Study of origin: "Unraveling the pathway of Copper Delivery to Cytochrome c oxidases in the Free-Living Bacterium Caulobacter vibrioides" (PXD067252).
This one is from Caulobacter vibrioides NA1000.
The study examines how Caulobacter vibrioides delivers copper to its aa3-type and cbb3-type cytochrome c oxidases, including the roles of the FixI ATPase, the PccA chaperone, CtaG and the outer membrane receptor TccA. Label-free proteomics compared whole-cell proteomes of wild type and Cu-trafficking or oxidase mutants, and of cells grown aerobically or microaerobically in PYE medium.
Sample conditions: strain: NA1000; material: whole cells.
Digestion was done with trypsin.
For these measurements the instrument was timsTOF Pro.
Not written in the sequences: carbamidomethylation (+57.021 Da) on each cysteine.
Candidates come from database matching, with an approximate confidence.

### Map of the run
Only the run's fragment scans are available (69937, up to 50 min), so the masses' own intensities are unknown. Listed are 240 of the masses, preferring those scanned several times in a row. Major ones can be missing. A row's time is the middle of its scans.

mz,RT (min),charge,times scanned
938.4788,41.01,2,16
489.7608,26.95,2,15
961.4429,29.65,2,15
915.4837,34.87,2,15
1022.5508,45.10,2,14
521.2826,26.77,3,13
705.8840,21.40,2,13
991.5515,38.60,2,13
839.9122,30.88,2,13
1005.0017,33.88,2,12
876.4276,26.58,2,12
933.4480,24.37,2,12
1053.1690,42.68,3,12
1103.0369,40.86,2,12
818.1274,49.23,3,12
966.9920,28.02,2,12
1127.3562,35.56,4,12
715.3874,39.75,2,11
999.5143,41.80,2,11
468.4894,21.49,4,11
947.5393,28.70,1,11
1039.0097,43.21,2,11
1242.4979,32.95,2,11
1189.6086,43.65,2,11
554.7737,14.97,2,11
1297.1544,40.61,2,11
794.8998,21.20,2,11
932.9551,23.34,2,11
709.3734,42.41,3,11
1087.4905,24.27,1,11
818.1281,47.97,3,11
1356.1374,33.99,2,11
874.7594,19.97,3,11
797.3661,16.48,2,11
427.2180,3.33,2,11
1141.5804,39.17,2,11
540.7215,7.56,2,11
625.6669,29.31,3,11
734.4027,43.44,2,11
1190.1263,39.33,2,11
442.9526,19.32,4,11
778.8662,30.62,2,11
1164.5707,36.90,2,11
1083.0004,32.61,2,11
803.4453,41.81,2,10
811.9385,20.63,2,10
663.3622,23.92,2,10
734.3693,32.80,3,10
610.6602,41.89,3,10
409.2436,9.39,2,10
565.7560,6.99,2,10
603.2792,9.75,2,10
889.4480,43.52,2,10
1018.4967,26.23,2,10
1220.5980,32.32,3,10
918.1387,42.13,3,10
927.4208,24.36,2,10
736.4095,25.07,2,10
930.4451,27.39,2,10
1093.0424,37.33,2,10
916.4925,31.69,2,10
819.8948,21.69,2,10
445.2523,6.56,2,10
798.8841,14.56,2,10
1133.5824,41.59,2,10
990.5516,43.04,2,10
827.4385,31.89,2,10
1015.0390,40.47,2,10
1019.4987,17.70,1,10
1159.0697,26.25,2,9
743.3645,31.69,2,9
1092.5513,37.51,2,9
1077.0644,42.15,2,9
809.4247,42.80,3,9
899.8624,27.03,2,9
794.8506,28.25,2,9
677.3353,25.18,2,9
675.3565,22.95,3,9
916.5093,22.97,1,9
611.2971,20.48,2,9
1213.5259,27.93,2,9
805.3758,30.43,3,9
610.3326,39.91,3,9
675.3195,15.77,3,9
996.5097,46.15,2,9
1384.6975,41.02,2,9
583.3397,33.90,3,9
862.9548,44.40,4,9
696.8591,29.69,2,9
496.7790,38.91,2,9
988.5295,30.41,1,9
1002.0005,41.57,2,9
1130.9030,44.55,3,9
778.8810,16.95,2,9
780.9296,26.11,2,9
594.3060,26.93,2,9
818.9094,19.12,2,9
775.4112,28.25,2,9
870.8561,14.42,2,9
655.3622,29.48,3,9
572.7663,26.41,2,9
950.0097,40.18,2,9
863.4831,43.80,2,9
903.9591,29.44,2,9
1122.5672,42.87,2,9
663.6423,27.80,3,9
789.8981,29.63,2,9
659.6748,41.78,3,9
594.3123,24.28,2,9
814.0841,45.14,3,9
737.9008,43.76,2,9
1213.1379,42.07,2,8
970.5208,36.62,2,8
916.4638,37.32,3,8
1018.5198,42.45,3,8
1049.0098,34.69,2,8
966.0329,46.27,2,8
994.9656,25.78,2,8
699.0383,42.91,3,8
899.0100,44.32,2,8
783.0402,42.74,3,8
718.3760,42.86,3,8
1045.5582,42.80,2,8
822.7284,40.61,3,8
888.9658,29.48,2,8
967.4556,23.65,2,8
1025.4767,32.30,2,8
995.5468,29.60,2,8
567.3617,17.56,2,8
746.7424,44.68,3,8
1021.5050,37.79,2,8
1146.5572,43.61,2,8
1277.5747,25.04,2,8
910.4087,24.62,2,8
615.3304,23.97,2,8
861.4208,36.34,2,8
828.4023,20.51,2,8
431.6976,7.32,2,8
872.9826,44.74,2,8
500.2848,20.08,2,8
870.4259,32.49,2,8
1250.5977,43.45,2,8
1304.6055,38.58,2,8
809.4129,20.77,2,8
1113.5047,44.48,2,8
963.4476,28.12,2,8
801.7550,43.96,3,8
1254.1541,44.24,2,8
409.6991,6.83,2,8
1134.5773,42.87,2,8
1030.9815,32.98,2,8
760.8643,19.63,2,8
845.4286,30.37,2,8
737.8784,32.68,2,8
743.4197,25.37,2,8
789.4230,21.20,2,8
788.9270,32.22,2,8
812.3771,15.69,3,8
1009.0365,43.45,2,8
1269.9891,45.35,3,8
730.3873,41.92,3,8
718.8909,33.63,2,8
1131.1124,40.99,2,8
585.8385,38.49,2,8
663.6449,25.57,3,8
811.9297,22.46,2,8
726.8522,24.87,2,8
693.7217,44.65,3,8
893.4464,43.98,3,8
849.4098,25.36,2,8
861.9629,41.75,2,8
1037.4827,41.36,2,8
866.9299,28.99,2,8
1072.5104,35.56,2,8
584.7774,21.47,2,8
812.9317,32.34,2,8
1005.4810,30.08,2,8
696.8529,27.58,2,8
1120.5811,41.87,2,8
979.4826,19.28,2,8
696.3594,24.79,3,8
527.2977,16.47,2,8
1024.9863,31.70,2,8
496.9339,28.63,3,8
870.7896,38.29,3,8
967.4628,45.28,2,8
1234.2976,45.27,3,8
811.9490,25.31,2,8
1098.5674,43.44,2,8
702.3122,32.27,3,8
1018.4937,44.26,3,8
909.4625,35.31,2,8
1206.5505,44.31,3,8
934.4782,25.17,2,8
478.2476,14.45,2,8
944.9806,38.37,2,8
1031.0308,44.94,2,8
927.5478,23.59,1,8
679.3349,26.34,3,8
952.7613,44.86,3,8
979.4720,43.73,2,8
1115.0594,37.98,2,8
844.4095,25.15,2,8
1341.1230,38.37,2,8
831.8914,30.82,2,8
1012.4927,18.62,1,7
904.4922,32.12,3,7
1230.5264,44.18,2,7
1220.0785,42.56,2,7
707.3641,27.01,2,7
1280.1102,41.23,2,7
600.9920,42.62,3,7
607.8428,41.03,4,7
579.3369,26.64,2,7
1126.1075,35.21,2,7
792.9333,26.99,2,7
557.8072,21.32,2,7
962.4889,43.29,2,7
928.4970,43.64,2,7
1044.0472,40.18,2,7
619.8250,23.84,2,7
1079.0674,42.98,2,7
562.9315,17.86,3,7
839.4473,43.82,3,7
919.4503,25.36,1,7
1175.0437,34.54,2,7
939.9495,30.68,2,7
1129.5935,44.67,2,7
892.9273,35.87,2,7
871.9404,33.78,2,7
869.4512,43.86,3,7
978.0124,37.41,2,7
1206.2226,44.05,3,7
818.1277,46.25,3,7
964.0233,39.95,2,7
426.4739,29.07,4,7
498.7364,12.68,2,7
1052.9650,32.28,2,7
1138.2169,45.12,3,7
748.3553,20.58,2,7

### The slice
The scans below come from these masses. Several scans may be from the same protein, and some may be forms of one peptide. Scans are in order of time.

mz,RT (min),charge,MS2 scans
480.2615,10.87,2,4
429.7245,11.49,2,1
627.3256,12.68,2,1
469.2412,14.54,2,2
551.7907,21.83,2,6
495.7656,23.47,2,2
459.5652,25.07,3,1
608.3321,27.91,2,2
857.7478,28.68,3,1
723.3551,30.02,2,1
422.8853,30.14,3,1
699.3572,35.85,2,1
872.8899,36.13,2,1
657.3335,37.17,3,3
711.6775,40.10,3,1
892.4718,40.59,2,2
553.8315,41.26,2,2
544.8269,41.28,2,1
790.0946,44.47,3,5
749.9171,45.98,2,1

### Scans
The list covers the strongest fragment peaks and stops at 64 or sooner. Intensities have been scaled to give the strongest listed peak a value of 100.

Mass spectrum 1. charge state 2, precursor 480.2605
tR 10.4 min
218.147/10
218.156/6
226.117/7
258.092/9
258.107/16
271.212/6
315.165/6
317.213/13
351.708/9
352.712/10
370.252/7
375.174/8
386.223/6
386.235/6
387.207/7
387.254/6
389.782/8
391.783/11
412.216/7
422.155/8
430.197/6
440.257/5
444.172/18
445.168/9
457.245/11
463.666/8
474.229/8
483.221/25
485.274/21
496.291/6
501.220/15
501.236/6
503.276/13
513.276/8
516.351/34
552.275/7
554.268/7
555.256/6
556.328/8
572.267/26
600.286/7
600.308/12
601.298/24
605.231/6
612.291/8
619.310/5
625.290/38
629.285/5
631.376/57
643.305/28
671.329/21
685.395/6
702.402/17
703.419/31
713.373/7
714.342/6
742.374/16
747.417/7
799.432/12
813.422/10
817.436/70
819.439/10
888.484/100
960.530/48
Assigned peaks: {"y2 +AK": 218.147, "y3 +V": 317.213, "y5 +KA": 516.351, "y6 +D": 631.376, "y7 +A": 702.402, "y7++": 351.708, "y8 +D": 817.436, "y9 +A": 888.484, "b3 +AAD": 258.107, "b5 +AD": 444.172, "b6 +K": 572.267, "b7 +A": 643.305, "b8 +V": 742.374, "b9 +A": 813.422, "y7-NH3": 685.395, "y8-H2O": 799.432, "b6-H2O": 554.268, "b7-H2O": 625.290, "internal-ADK": 315.165}
Sequence: AADADKAVAK 99%
From: Aminoacyl-histidine dipeptidase (CCNA_03127, A0A0H3CE08)

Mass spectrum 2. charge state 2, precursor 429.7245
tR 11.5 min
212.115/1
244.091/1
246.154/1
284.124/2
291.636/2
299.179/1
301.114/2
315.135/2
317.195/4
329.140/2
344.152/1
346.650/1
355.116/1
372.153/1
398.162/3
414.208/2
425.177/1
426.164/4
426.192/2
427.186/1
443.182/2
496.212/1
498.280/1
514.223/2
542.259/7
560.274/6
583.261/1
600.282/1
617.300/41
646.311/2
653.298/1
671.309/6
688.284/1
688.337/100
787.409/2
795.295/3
Assigned peaks: {"y2 +AR": 246.154, "y3 +A": 317.195, "y5 +EN": 560.274, "y6 +G": 617.300, "y7 +A": 688.337, "y8 +V": 787.409, "b6": 542.259, "y4-NH3": 414.208, "y6-NH3": 600.282, "y7-NH3": 671.309, "internal-EN": 244.091, "internal-GEN": 301.114, "internal-AGEN": 372.153}
Sequence: AVAGENAAR 99%
From: Aminoacyl-histidine dipeptidase (CCNA_03127, A0A0H3CE08)

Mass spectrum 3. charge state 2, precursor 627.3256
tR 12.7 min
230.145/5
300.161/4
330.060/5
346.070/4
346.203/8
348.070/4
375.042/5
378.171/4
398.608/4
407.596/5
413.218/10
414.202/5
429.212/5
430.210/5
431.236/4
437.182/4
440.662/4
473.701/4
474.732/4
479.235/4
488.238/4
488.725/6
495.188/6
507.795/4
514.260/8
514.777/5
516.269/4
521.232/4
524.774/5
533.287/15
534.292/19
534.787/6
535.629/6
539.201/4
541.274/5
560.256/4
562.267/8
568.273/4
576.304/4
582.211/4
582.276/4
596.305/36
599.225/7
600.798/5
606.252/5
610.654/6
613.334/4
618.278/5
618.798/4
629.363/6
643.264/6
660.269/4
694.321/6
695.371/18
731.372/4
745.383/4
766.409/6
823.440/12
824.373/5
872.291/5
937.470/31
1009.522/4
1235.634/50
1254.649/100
Assigned peaks: {"y3 +QAK": 346.203, "y5 +SY": 596.305, "y6 +V": 695.371, "y7 +A": 766.409, "y8 +G": 823.440, "y9 +N": 937.470, "y10++ +K": 533.287, "b5": 488.238, "b8 +AVS": 745.383, "y10-NH3++": 524.774, "b3-NH3": 300.161, "b4-H2O": 413.218, "b4-NH3": 414.202, "b6-H2O": 541.274}
Sequence: STKNGAVSYQAK 99%
From: Aminoacyl-histidine dipeptidase (CCNA_03127, A0A0H3CE08)

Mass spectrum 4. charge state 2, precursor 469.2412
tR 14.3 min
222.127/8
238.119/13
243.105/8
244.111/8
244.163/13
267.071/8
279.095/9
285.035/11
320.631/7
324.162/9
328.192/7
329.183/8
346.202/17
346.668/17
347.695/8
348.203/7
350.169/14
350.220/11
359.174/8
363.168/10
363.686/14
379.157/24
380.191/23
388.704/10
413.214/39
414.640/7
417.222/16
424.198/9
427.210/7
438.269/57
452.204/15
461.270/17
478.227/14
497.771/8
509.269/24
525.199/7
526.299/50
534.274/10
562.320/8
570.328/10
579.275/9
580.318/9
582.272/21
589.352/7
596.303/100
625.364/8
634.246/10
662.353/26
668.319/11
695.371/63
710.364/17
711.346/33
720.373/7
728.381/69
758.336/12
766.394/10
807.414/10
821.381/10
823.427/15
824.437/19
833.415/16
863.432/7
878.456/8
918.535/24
Relative to scan 3, the neutral mass is about 316.17 Da lighter. Recurring here: scan 3's y3, y5, y6, y7 and y8.
Assigned peaks: {"y3 +QAK": 346.202, "y4 +Y": 509.269, "y5 +S": 596.303, "y6 +V": 695.371, "y7 +A": 766.394, "y8 +G": 823.427, "b3 +NGA": 243.105, "y3-NH3": 329.183, "y5-NH3": 579.275, "b4-H2O": 324.162, "internal-VSY": 350.169, "internal-SYQ": 379.157, "internal-VSYQ": 478.227}
Sequence: NGAVSYQAK 99%
From: Aminoacyl-histidine dipeptidase (CCNA_03127, A0A0H3CE08)

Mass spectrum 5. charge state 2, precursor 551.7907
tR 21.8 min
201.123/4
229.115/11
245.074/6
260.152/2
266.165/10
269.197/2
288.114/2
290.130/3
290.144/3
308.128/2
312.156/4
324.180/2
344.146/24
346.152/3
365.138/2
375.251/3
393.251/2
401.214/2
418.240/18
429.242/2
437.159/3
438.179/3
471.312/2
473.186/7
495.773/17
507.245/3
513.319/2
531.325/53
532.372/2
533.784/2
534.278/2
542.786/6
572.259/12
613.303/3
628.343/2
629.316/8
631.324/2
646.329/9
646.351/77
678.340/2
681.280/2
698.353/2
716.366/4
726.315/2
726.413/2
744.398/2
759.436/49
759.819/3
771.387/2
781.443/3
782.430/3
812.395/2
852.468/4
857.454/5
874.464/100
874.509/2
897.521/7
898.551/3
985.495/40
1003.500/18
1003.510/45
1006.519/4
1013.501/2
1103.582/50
Assigned peaks: {"y2 +DR": 290.144, "y3 +K": 418.240, "y4 +L": 531.325, "y4++": 266.165, "y5 +D": 646.351, "y6 +L": 759.436, "y7 +D": 874.464, "y8 +E": 1003.510, "b2 +VE": 229.115, "b3 +D": 344.146, "b5 +LD": 572.259, "y3-NH3": 401.214, "y4-H2O": 513.319, "y5-H2O": 628.343, "y8-H2O": 985.495, "a2": 201.123, "parent-H2O++": 542.786, "internal-ED": 245.074, "internal-EDLD": 473.186}
Sequence: VEDLDLKDR 99%
From: Glycosyltransferase (CCNA_01066, A0A0H3C6E6)

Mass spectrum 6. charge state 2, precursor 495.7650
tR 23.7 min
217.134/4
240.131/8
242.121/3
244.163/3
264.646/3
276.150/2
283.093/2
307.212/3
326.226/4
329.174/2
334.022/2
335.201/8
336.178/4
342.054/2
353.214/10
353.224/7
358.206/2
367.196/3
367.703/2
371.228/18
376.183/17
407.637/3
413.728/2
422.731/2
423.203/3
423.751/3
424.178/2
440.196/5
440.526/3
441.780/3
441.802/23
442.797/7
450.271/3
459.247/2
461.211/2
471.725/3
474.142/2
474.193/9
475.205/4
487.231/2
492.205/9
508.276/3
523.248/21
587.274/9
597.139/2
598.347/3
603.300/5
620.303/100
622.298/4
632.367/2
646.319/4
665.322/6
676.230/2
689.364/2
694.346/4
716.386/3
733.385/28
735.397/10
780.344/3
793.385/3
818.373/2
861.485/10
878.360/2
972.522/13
Assigned peaks: {"y4": 376.183, "y5 +F": 523.248, "y6 +P": 620.303, "y7 +L": 733.385, "y7++": 367.196, "y8 +K": 861.485, "b3 +EKL": 371.228, "y8-NH3++": 422.731, "b2-H2O": 240.131, "b3-H2O": 353.214, "b4-H2O": 450.271, "internal-PFGGD": 474.193}
Sequence: EKLPFGGDK 99%
From: DUF1353 domain-containing protein (CCNA_00218, A0A0H3C324)

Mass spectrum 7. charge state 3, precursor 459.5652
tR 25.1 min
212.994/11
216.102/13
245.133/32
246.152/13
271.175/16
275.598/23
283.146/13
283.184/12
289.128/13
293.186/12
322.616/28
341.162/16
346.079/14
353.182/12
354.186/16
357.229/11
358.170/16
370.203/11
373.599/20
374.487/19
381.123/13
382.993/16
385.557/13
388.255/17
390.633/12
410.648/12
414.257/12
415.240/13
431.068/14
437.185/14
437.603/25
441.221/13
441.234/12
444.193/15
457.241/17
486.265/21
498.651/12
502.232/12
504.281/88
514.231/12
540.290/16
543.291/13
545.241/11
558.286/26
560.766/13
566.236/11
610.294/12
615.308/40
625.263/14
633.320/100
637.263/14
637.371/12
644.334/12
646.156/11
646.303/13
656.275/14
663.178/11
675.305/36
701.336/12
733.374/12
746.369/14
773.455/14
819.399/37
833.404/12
Assigned peaks: {"y4": 504.281, "y5 +E": 633.320, "y6 +W": 819.399, "b3 +DKN": 358.170, "b4 +V": 457.241, "b5 +T": 558.286, "y3-H2O": 357.229, "y4-H2O": 486.265, "y5-H2O": 615.308}
Sequence: DKNVTWEETVR 99%
From: Glycosyltransferase (CCNA_01066, A0A0H3C6E6)

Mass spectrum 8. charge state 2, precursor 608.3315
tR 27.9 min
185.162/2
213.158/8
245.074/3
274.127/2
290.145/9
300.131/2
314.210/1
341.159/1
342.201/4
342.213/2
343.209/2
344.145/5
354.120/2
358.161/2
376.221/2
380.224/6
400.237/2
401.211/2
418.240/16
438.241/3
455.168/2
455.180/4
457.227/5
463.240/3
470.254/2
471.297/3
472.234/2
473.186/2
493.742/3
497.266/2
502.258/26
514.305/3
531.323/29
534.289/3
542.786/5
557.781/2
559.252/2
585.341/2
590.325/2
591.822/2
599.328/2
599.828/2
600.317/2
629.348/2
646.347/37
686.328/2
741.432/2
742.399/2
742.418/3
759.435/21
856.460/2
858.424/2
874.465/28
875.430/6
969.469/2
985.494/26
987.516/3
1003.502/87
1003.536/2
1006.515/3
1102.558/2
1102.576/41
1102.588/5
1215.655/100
Against scan 5, the neutral mass is about 113.08 Da heavier. Shared peaks include that scan's y2, y3, y4, y5, y6, y7 and y8. Moved by the same mass: that scan's b2 to 342.201 (b3 here), b3 to 457.227 (b4 here).
Assigned peaks: {"y2 +DR": 290.145, "y3 +K": 418.240, "y4 +L": 531.323, "y5 +D": 646.347, "y6 +L": 759.435, "y6++": 380.224, "y7 +D": 874.465, "y8 +E": 1003.502, "y8++": 502.258, "y9 +V": 1102.576, "b2 +LV": 213.158, "b3 +E": 342.201, "b4 +D": 457.227, "y3-NH3": 401.211, "y4-NH3": 514.305, "y6-H2O": 741.432, "y6-NH3": 742.418, "y7-H2O": 856.460, "y8-H2O": 985.494, "y8-NH3++": 493.742, "y9-H2O++": 542.786, "a2": 185.162, "a3": 314.210, "parent-H2O++": 599.328, "parent-NH3++": 599.828, "parent": 1215.655, "internal-ED": 245.074, "internal-VED": 344.145, "internal-EDL": 358.161, "internal-EDLD": 473.186}
Sequence: LVEDLDLKDR 99%
From: Glycosyltransferase (CCNA_01066, A0A0H3C6E6)

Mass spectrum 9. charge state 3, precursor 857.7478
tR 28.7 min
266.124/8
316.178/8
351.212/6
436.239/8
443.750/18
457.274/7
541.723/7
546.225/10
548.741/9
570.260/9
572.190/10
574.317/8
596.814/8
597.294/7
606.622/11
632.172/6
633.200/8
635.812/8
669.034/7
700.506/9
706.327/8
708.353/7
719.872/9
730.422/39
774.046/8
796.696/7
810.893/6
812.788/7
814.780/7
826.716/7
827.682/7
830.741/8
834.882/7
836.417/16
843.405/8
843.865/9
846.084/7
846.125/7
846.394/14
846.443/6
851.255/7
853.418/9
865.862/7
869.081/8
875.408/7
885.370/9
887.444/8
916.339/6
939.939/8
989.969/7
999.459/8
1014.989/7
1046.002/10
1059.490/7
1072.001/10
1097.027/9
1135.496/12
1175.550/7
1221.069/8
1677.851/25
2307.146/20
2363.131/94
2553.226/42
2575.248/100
Assigned peaks: {"y6": 574.317, "y7 +R": 730.422, "y17++": 875.408, "y18++ +E": 939.939, "y21++ +TNV": 1097.027, "y23 +GL": 2363.131, "b3 +AHG": 266.124, "b11++": 570.260, "b19++": 999.459, "y14-NH3++": 708.353, "parent-CH4SO+++": 836.417}
Sequence: AHGLTNVEMDAEGNVM[Oxidation]GVRPGTATK 80% or AHGLTNVEM[Oxidation]DAEGNVMGVRPGTATK 10%
Too few site-determining ions to place the modification firmly.
From: Aminoacyl-histidine dipeptidase (CCNA_03127, A0A0H3CE08)

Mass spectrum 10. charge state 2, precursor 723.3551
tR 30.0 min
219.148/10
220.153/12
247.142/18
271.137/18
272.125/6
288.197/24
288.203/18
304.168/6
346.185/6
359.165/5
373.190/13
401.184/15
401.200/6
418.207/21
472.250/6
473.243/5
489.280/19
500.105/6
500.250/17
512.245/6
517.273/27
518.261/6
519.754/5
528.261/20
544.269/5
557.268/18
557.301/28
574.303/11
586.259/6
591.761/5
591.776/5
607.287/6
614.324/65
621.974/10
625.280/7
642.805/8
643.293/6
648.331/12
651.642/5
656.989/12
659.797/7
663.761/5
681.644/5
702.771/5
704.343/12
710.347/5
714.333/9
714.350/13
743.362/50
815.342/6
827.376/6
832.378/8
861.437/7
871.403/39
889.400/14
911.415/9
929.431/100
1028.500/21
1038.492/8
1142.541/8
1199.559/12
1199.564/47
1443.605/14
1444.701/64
Assigned peaks: {"y2 +LR": 288.203, "y5 +PGD": 557.301, "y6 +G": 614.324, "y7 +E": 743.362, "y9 +GE": 929.431, "y10 +V": 1028.500, "y11 +N": 1142.541, "y12 +G": 1199.564, "b2 +FV": 247.142, "b3 +G": 304.168, "b4 +N": 418.207, "b5 +V": 517.273, "b6 +G": 574.303, "b8 +EE": 832.378, "b9 +G": 889.400, "y9-H2O": 911.415, "y12-NH3++": 591.776, "b4-NH3": 401.184, "b5-NH3": 500.250, "b6-NH3": 557.268, "b8-NH3": 815.342, "b9-H2O": 871.403, "a2": 219.148, "a5": 489.280, "parent-H2O++": 714.350, "internal-VGN": 271.137}
Sequence: FVGNVGEEGPGDLR 99%
From: Aminoacyl-histidine dipeptidase (CCNA_03127, A0A0H3CE08)

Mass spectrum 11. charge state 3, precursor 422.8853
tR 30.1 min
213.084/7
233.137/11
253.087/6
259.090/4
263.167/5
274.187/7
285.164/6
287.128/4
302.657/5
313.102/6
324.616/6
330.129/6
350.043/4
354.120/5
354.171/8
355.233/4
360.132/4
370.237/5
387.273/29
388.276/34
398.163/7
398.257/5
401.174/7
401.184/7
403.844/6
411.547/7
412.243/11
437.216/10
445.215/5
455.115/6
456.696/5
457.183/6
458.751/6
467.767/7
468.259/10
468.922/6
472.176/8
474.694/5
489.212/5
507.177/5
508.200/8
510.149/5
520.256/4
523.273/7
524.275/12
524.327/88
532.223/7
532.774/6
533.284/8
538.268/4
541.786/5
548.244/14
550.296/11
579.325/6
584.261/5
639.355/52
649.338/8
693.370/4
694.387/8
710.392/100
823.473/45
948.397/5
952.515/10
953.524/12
Assigned peaks: {"y2 +VR": 274.187, "y3 +L": 387.273, "y4 +H": 524.327, "y5 +D": 639.355, "y6 +A": 710.392, "y7 +L": 823.473, "y7++": 412.243, "y8 +E": 952.515, "y6-NH3": 693.370, "y8-H2O++": 467.767, "y8-NH3++": 468.259, "y9-NH3++": 532.774, "internal-EE": 259.090, "internal-AEE": 330.129, "internal-LADH": 437.216}
Sequence: GGAEELADHLVR 99%
From: Glycosyltransferase (CCNA_01066, A0A0H3C6E6)

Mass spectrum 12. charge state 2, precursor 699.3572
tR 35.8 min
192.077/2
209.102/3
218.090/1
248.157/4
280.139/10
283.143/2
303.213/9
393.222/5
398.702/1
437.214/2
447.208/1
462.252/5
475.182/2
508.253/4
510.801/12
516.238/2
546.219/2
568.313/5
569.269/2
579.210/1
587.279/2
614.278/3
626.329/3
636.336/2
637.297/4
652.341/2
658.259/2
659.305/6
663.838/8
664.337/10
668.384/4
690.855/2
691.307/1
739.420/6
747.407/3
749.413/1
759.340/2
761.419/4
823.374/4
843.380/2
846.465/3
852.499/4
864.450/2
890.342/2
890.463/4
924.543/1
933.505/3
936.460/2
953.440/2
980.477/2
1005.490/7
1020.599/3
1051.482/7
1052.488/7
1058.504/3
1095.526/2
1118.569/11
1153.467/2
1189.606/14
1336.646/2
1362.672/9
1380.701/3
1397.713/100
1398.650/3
Assigned peaks: {"y2 +TK": 248.157, "y4 +DV": 462.252, "y6 +WI": 761.419, "y7 +E": 890.463, "y8 +D": 1005.490, "y9 +L": 1118.569, "y10 +A": 1189.606, "y11++ +H": 663.838, "b2 +AH": 209.102, "b3 +A": 280.139, "b4 +L": 393.222, "b5 +D": 508.253, "b6 +E": 637.297, "b7 +W": 823.374, "b8 +I": 936.460, "b9 +D": 1051.482, "y7-NH3++": 437.214, "parent": 1397.713, "y11++ isotope": 664.337, "b9 isotope": 1052.488}
Sequence: AHALDEWIDVTK 99%
From: Aminoacyl-histidine dipeptidase (CCNA_03127, A0A0H3CE08)

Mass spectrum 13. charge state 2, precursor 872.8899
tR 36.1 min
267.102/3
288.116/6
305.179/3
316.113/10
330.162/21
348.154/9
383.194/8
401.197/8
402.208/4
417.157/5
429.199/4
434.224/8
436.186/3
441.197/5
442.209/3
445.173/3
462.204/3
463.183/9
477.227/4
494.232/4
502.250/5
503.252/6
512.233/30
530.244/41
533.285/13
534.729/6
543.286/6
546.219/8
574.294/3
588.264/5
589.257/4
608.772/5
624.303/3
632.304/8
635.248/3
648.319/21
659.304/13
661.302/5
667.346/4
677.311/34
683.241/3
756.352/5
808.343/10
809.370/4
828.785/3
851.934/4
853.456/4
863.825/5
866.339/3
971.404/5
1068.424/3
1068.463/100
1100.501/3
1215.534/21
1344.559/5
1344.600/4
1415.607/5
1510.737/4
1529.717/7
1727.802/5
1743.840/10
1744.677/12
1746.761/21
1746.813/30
Assigned peaks: {"y3 +TGK": 305.179, "y4 +E": 434.224, "y5 +V": 533.285, "y6 +D": 648.319, "y7 +C": 808.343, "y8 +Y": 971.404, "y9 +P": 1068.463, "y9++": 534.729, "y10 +F": 1215.534, "y11 +E": 1344.559, "y12 +A": 1415.607, "b3 +TLD": 330.162, "b4 +A": 401.197, "b5 +E": 530.244, "b6 +F": 677.311, "b4-H2O": 383.194, "b5-H2O": 512.233, "b6-H2O": 659.304, "b7-H2O": 756.352, "internal-ETG": 288.116, "internal-DAE": 316.113, "internal-AEF": 348.154, "internal-PYCDV": 635.248}
Sequence: TLDAEFPYCDVETGK 99%
From: DUF1353 domain-containing protein (CCNA_00218, A0A0H3C324)

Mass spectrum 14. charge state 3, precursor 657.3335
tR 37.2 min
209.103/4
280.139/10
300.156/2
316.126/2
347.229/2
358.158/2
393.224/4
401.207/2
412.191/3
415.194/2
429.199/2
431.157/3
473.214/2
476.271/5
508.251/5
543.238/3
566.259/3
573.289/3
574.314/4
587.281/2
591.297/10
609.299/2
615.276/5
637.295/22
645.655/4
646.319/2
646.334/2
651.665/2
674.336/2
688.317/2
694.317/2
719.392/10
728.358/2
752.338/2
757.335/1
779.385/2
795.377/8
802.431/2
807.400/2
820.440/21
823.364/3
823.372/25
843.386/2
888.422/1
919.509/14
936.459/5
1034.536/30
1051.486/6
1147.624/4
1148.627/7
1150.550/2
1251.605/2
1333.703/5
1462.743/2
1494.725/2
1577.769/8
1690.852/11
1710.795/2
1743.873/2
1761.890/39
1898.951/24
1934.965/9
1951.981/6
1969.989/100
Against scan 12, the neutral mass is about 572.28 Da heavier. The peaks in common include scan 12's b2, b3, b4, b5, b6, b7, b8 and b9. Shifted by that mass: scan 12's y2 to 820.440 (y7 here), y4 to 1034.536 (y9 here), y6 to 1333.703 (y11 here), y7 to 1462.743 (y12 here), y8 to 1577.769 (y13 here).
Assigned peaks: {"y3 +SLK": 347.229, "y4 +E": 476.271, "y5 +D": 591.297, "y6 +K": 719.392, "y7 +T": 820.440, "y8 +V": 919.509, "y9 +D": 1034.536, "y10 +I": 1147.624, "y10++": 574.314, "y11 +W": 1333.703, "y12 +E": 1462.743, "y13 +D": 1577.769, "y14 +L": 1690.852, "y15 +A": 1761.890, "y16 +H": 1898.951, "b2 +AH": 209.103, "b3 +A": 280.139, "b4 +L": 393.224, "b5 +D": 508.251, "b6 +E": 637.295, "b7 +W": 823.372, "b7++": 412.191, "b8 +I": 936.459, "b9 +D": 1051.486, "b10 +V": 1150.550, "b11 +T": 1251.605, "b13 +KD": 1494.725, "b15 +ES": 1710.795, "y5-H2O": 573.289, "y7-H2O": 802.431, "y15-H2O": 1743.873, "a6": 609.299, "a7": 795.377, "parent": 1969.989, "internal-ALD": 300.156, "internal-EW": 316.126, "internal-LDE": 358.158, "internal-WID": 415.194, "internal-ALDE": 429.199, "internal-DEW": 431.157}
Sequence: AHALDEWIDVTKDESLK 99%
From: Aminoacyl-histidine dipeptidase (CCNA_03127, A0A0H3CE08)

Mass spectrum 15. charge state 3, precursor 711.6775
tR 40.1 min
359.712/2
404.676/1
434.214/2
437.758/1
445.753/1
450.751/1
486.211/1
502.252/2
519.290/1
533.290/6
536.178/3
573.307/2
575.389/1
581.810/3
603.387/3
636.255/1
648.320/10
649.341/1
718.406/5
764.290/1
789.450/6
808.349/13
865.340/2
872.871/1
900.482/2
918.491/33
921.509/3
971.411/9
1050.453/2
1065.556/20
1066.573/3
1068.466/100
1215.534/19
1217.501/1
Relative to scan 13, this peptide measures about 388.25 Da heavier. The peaks in common include scan 13's y5, y6, y7, y8, y9 and y10. Moved by the same mass: that scan's b3 to 718.406 (b6 here), b4 to 789.450 (b7 here), b5 to 918.491 (b8 here), b6 to 1065.556 (b9 here).
Assigned peaks: {"y5": 533.290, "y6 +D": 648.320, "y7 +C": 808.349, "y7++": 404.676, "y8 +Y": 971.411, "y8++": 486.211, "y9 +P": 1068.466, "y10 +F": 1215.534, "b5": 603.387, "b6 +D": 718.406, "b6++": 359.712, "b7 +A": 789.450, "b8 +E": 918.491, "b9 +F": 1065.556, "b10++ +P": 581.810, "y9-H2O": 1050.453, "b8-H2O": 900.482, "a5": 575.389, "internal-PYCD": 536.178, "internal-PYCDVE": 764.290}
Sequence: KLFTLDAEFPYCDVETGK 99%
From: DUF1353 domain-containing protein (CCNA_00218, A0A0H3C324)

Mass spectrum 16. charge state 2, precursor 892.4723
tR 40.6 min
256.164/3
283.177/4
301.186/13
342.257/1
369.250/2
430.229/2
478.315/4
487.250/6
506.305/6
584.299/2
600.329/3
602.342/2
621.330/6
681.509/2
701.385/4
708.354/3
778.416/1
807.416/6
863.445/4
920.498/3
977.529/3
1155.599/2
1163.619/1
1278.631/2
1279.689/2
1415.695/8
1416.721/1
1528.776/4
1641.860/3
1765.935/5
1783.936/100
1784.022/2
Assigned peaks: {"y3 +PGK": 301.186, "y4 +E": 430.229, "y5 +G": 487.250, "y6 +I": 600.329, "y7 +T": 701.385, "y9 +LY": 977.529, "y10 +W": 1163.619, "y11 +D": 1278.631, "y12 +H": 1415.695, "y12++": 708.354, "y13 +I": 1528.776, "y14 +I": 1641.860, "b3 +AAI": 256.164, "b4 +I": 369.250, "b5 +H": 506.305, "b6 +D": 621.330, "b7 +W": 807.416, "b8 +L": 920.498, "y3-H2O": 283.177, "b11-H2O": 1279.689, "a5": 478.315, "parent": 1783.936}
Sequence: AAIIHDWLYTIGEPGK 99%
From: DUF1353 domain-containing protein (CCNA_00218, A0A0H3C324)

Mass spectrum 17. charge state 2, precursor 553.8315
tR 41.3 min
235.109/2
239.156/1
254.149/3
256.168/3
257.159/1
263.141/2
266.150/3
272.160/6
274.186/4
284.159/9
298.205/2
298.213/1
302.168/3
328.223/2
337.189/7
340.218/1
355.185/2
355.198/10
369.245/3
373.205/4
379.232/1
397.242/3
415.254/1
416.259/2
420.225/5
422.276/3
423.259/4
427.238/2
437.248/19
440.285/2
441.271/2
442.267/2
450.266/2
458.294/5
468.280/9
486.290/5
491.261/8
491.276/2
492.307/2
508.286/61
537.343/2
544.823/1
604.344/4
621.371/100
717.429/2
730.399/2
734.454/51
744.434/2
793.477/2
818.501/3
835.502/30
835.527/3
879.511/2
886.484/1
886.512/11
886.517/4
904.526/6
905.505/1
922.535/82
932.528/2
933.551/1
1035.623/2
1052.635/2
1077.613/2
Assigned peaks: {"y2 +VR": 274.186, "y3 +Y": 437.248, "y4 +A": 508.286, "y5 +L": 621.371, "y6 +L": 734.454, "y7 +T": 835.502, "y8 +S": 922.535, "y9 +L": 1035.623, "b3 +ALS": 272.160, "b4 +T": 373.205, "b5 +L": 486.290, "b9": 932.528, "y2-NH3": 257.159, "y3-NH3": 420.225, "y4-NH3": 491.261, "y5-NH3": 604.344, "y6-NH3": 717.429, "y8-H2O": 904.526, "y8-NH3": 905.505, "b3-H2O": 254.149, "b4-H2O": 355.198, "b5-H2O": 468.280, "a5": 458.294, "parent-H2O++": 544.823, "internal-AY": 235.109, "internal-LST-H2O": 284.159, "internal-LLA": 298.213, "internal-LST": 302.168, "internal-TLL": 328.223, "internal-LSTL": 415.254}
Sequence: ALSTLLAYVR 99%
From: Aminoacyl-histidine dipeptidase (CCNA_03127, A0A0H3CE08)

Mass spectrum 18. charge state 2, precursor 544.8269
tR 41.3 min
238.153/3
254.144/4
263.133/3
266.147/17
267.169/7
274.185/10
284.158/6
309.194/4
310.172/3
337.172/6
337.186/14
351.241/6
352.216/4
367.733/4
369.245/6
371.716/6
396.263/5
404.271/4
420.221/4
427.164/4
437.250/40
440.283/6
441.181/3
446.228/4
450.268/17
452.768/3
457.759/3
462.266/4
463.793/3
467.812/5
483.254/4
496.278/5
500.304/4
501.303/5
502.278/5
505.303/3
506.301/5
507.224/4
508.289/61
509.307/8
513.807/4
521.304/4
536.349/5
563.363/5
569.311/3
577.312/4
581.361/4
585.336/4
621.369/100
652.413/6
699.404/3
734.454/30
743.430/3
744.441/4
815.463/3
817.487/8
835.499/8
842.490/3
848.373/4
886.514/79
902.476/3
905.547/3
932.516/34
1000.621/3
Relative to scan 17, the neutral mass is about 18.01 Da lighter. The peaks in common include scan 17's y2, y3, y4, y5, y6 and y7.
Assigned peaks: {"y2 +VR": 274.185, "y3 +Y": 437.250, "y4 +A": 508.289, "y5 +L": 621.369, "y6 +L": 734.454, "y6++": 367.733, "y7 +T": 835.499, "y8++ +S[Dehydrated]": 452.768, "y9++ +L": 509.307, "b6": 581.361, "b7 +A": 652.413, "b8 +Y": 815.463, "y3-NH3": 420.221, "y7-H2O": 817.487, "y8-H2O": 886.514, "y9-H2O++": 500.304, "b4-H2O": 337.186, "b5-H2O": 450.268, "b6-H2O": 563.363, "internal-LS[Dehydrated]T-H2O": 266.147, "internal-LS[Dehydrated]T": 284.158}
Sequence: ALS[Dehydrated]TLLAYVR 65% or ALST[Dehydrated]LLAYVR 25%
Too few site-determining ions to place the modification firmly.
From: Aminoacyl-histidine dipeptidase (CCNA_03127, A0A0H3CE08)

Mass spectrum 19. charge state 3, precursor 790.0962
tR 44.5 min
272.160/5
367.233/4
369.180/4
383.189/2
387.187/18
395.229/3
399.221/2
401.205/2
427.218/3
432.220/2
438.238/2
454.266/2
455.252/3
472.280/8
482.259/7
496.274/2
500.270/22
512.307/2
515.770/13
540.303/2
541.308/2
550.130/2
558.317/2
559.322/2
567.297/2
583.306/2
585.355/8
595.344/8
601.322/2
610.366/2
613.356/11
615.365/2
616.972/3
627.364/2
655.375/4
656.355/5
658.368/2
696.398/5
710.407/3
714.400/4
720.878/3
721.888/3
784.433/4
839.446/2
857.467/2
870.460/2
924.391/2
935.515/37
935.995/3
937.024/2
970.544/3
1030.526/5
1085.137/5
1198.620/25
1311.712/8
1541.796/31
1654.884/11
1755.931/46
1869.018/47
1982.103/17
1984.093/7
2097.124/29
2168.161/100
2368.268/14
Assigned peaks: {"y3 +EQR": 432.220, "y8": 1030.526, "y8++": 515.770, "y10 +PA": 1198.620, "y11 +I": 1311.712, "y11++": 656.355, "y12++ +E": 720.878, "y13 +T": 1541.796, "y14 +L": 1654.884, "y15 +T": 1755.931, "y16 +I": 1869.018, "y17 +I": 1982.103, "y18 +D": 2097.124, "y19 +A": 2168.161, "b3 +TVA": 272.160, "b4 +D": 387.187, "b5 +I": 500.270, "b6 +I": 613.356, "b7 +T": 714.400, "b4-H2O": 369.180, "b5-H2O": 482.259, "b6-H2O": 595.344, "b7-H2O": 696.398, "a5": 472.280, "parent": 2368.268, "internal-VADI": 399.221}
Sequence: TVADIITLTEIPAPPFKEEQR 99%
From: Aminoacyl-histidine dipeptidase (CCNA_03127, A0A0H3CE08)

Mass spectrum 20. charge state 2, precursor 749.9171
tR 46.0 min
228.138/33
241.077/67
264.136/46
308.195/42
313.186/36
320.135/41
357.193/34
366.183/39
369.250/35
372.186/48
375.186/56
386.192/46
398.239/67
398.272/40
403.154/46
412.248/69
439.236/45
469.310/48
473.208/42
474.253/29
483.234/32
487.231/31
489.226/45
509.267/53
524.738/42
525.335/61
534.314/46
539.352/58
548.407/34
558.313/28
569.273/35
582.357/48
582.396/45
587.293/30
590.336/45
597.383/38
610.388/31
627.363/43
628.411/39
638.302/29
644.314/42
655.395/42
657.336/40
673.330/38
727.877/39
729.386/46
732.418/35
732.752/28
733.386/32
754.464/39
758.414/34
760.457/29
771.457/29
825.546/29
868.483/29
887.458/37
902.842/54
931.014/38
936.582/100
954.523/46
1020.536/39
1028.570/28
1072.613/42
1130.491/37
Assigned peaks: {"y4": 375.186, "y5 +V": 474.253, "y8 +LLA": 771.457, "b7": 657.336, "b6-NH3": 569.273}
Sequence: GMQVGLAALLAVAGVE 90%
From: Aminoacyl-histidine dipeptidase (CCNA_03127, A0A0H3CE08)

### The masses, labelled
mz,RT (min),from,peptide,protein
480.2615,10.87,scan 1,AADADKAVAK,Aminoacyl-histidine dipeptidase (A0A0H3CE08)
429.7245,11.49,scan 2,AVAGENAAR,Aminoacyl-histidine dipeptidase (A0A0H3CE08)
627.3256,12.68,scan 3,STKNGAVSYQAK,Aminoacyl-histidine dipeptidase (A0A0H3CE08)
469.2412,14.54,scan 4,NGAVSYQAK,Aminoacyl-histidine dipeptidase (A0A0H3CE08)
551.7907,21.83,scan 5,VEDLDLKDR,Glycosyltransferase (A0A0H3C6E6)
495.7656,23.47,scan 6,EKLPFGGDK,DUF1353 domain-containing protein (A0A0H3C324)
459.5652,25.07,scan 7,DKNVTWEETVR,Glycosyltransferase (A0A0H3C6E6)
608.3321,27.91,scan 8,LVEDLDLKDR,Glycosyltransferase (A0A0H3C6E6)
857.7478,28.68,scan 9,AHGLTNVEMDAEGNVM[Oxidation]GVRPGTATK (site uncertain),Aminoacyl-histidine dipeptidase (A0A0H3CE08)
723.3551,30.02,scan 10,FVGNVGEEGPGDLR,Aminoacyl-histidine dipeptidase (A0A0H3CE08)
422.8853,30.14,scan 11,GGAEELADHLVR,Glycosyltransferase (A0A0H3C6E6)
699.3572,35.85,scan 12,AHALDEWIDVTK,Aminoacyl-histidine dipeptidase (A0A0H3CE08)
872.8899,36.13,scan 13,TLDAEFPYCDVETGK,DUF1353 domain-containing protein (A0A0H3C324)
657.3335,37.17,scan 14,AHALDEWIDVTKDESLK,Aminoacyl-histidine dipeptidase (A0A0H3CE08)
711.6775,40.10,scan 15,KLFTLDAEFPYCDVETGK,DUF1353 domain-containing protein (A0A0H3C324)
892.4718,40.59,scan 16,AAIIHDWLYTIGEPGK,DUF1353 domain-containing protein (A0A0H3C324)
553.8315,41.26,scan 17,ALSTLLAYVR,Aminoacyl-histidine dipeptidase (A0A0H3CE08)
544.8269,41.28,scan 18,ALS[Dehydrated]TLLAYVR (site uncertain),Aminoacyl-histidine dipeptidase (A0A0H3CE08)
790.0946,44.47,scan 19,TVADIITLTEIPAPPFKEEQR,Aminoacyl-histidine dipeptidase (A0A0H3CE08)
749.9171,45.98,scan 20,GMQVGLAALLAVAGVE,Aminoacyl-histidine dipeptidase (A0A0H3CE08)

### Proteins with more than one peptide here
- Scans 1, 2, 3, 4, 9, 10, 12, 14, 17, 18, 19 and 20: 11 peptides of Aminoacyl-histidine dipeptidase (CCNA_03127, A0A0H3CE08). These scans cover residues 26-35, 56-76, 86-110, 152-161, 176-189, 318-338 and 400-432 of its 432 residues.
- Scans 5, 7, 8 and 11: 4 peptides of Glycosyltransferase (CCNA_01066, A0A0H3C6E6). These scans cover residues 15-26, 220-229 and 331-341 of its 345 residues.
- Scans 6, 13, 15 and 16: 4 peptides of DUF1353 domain-containing protein (CCNA_00218, A0A0H3C324). These scans cover residues 62-79, 111-126 and 238-246 of its 248 residues.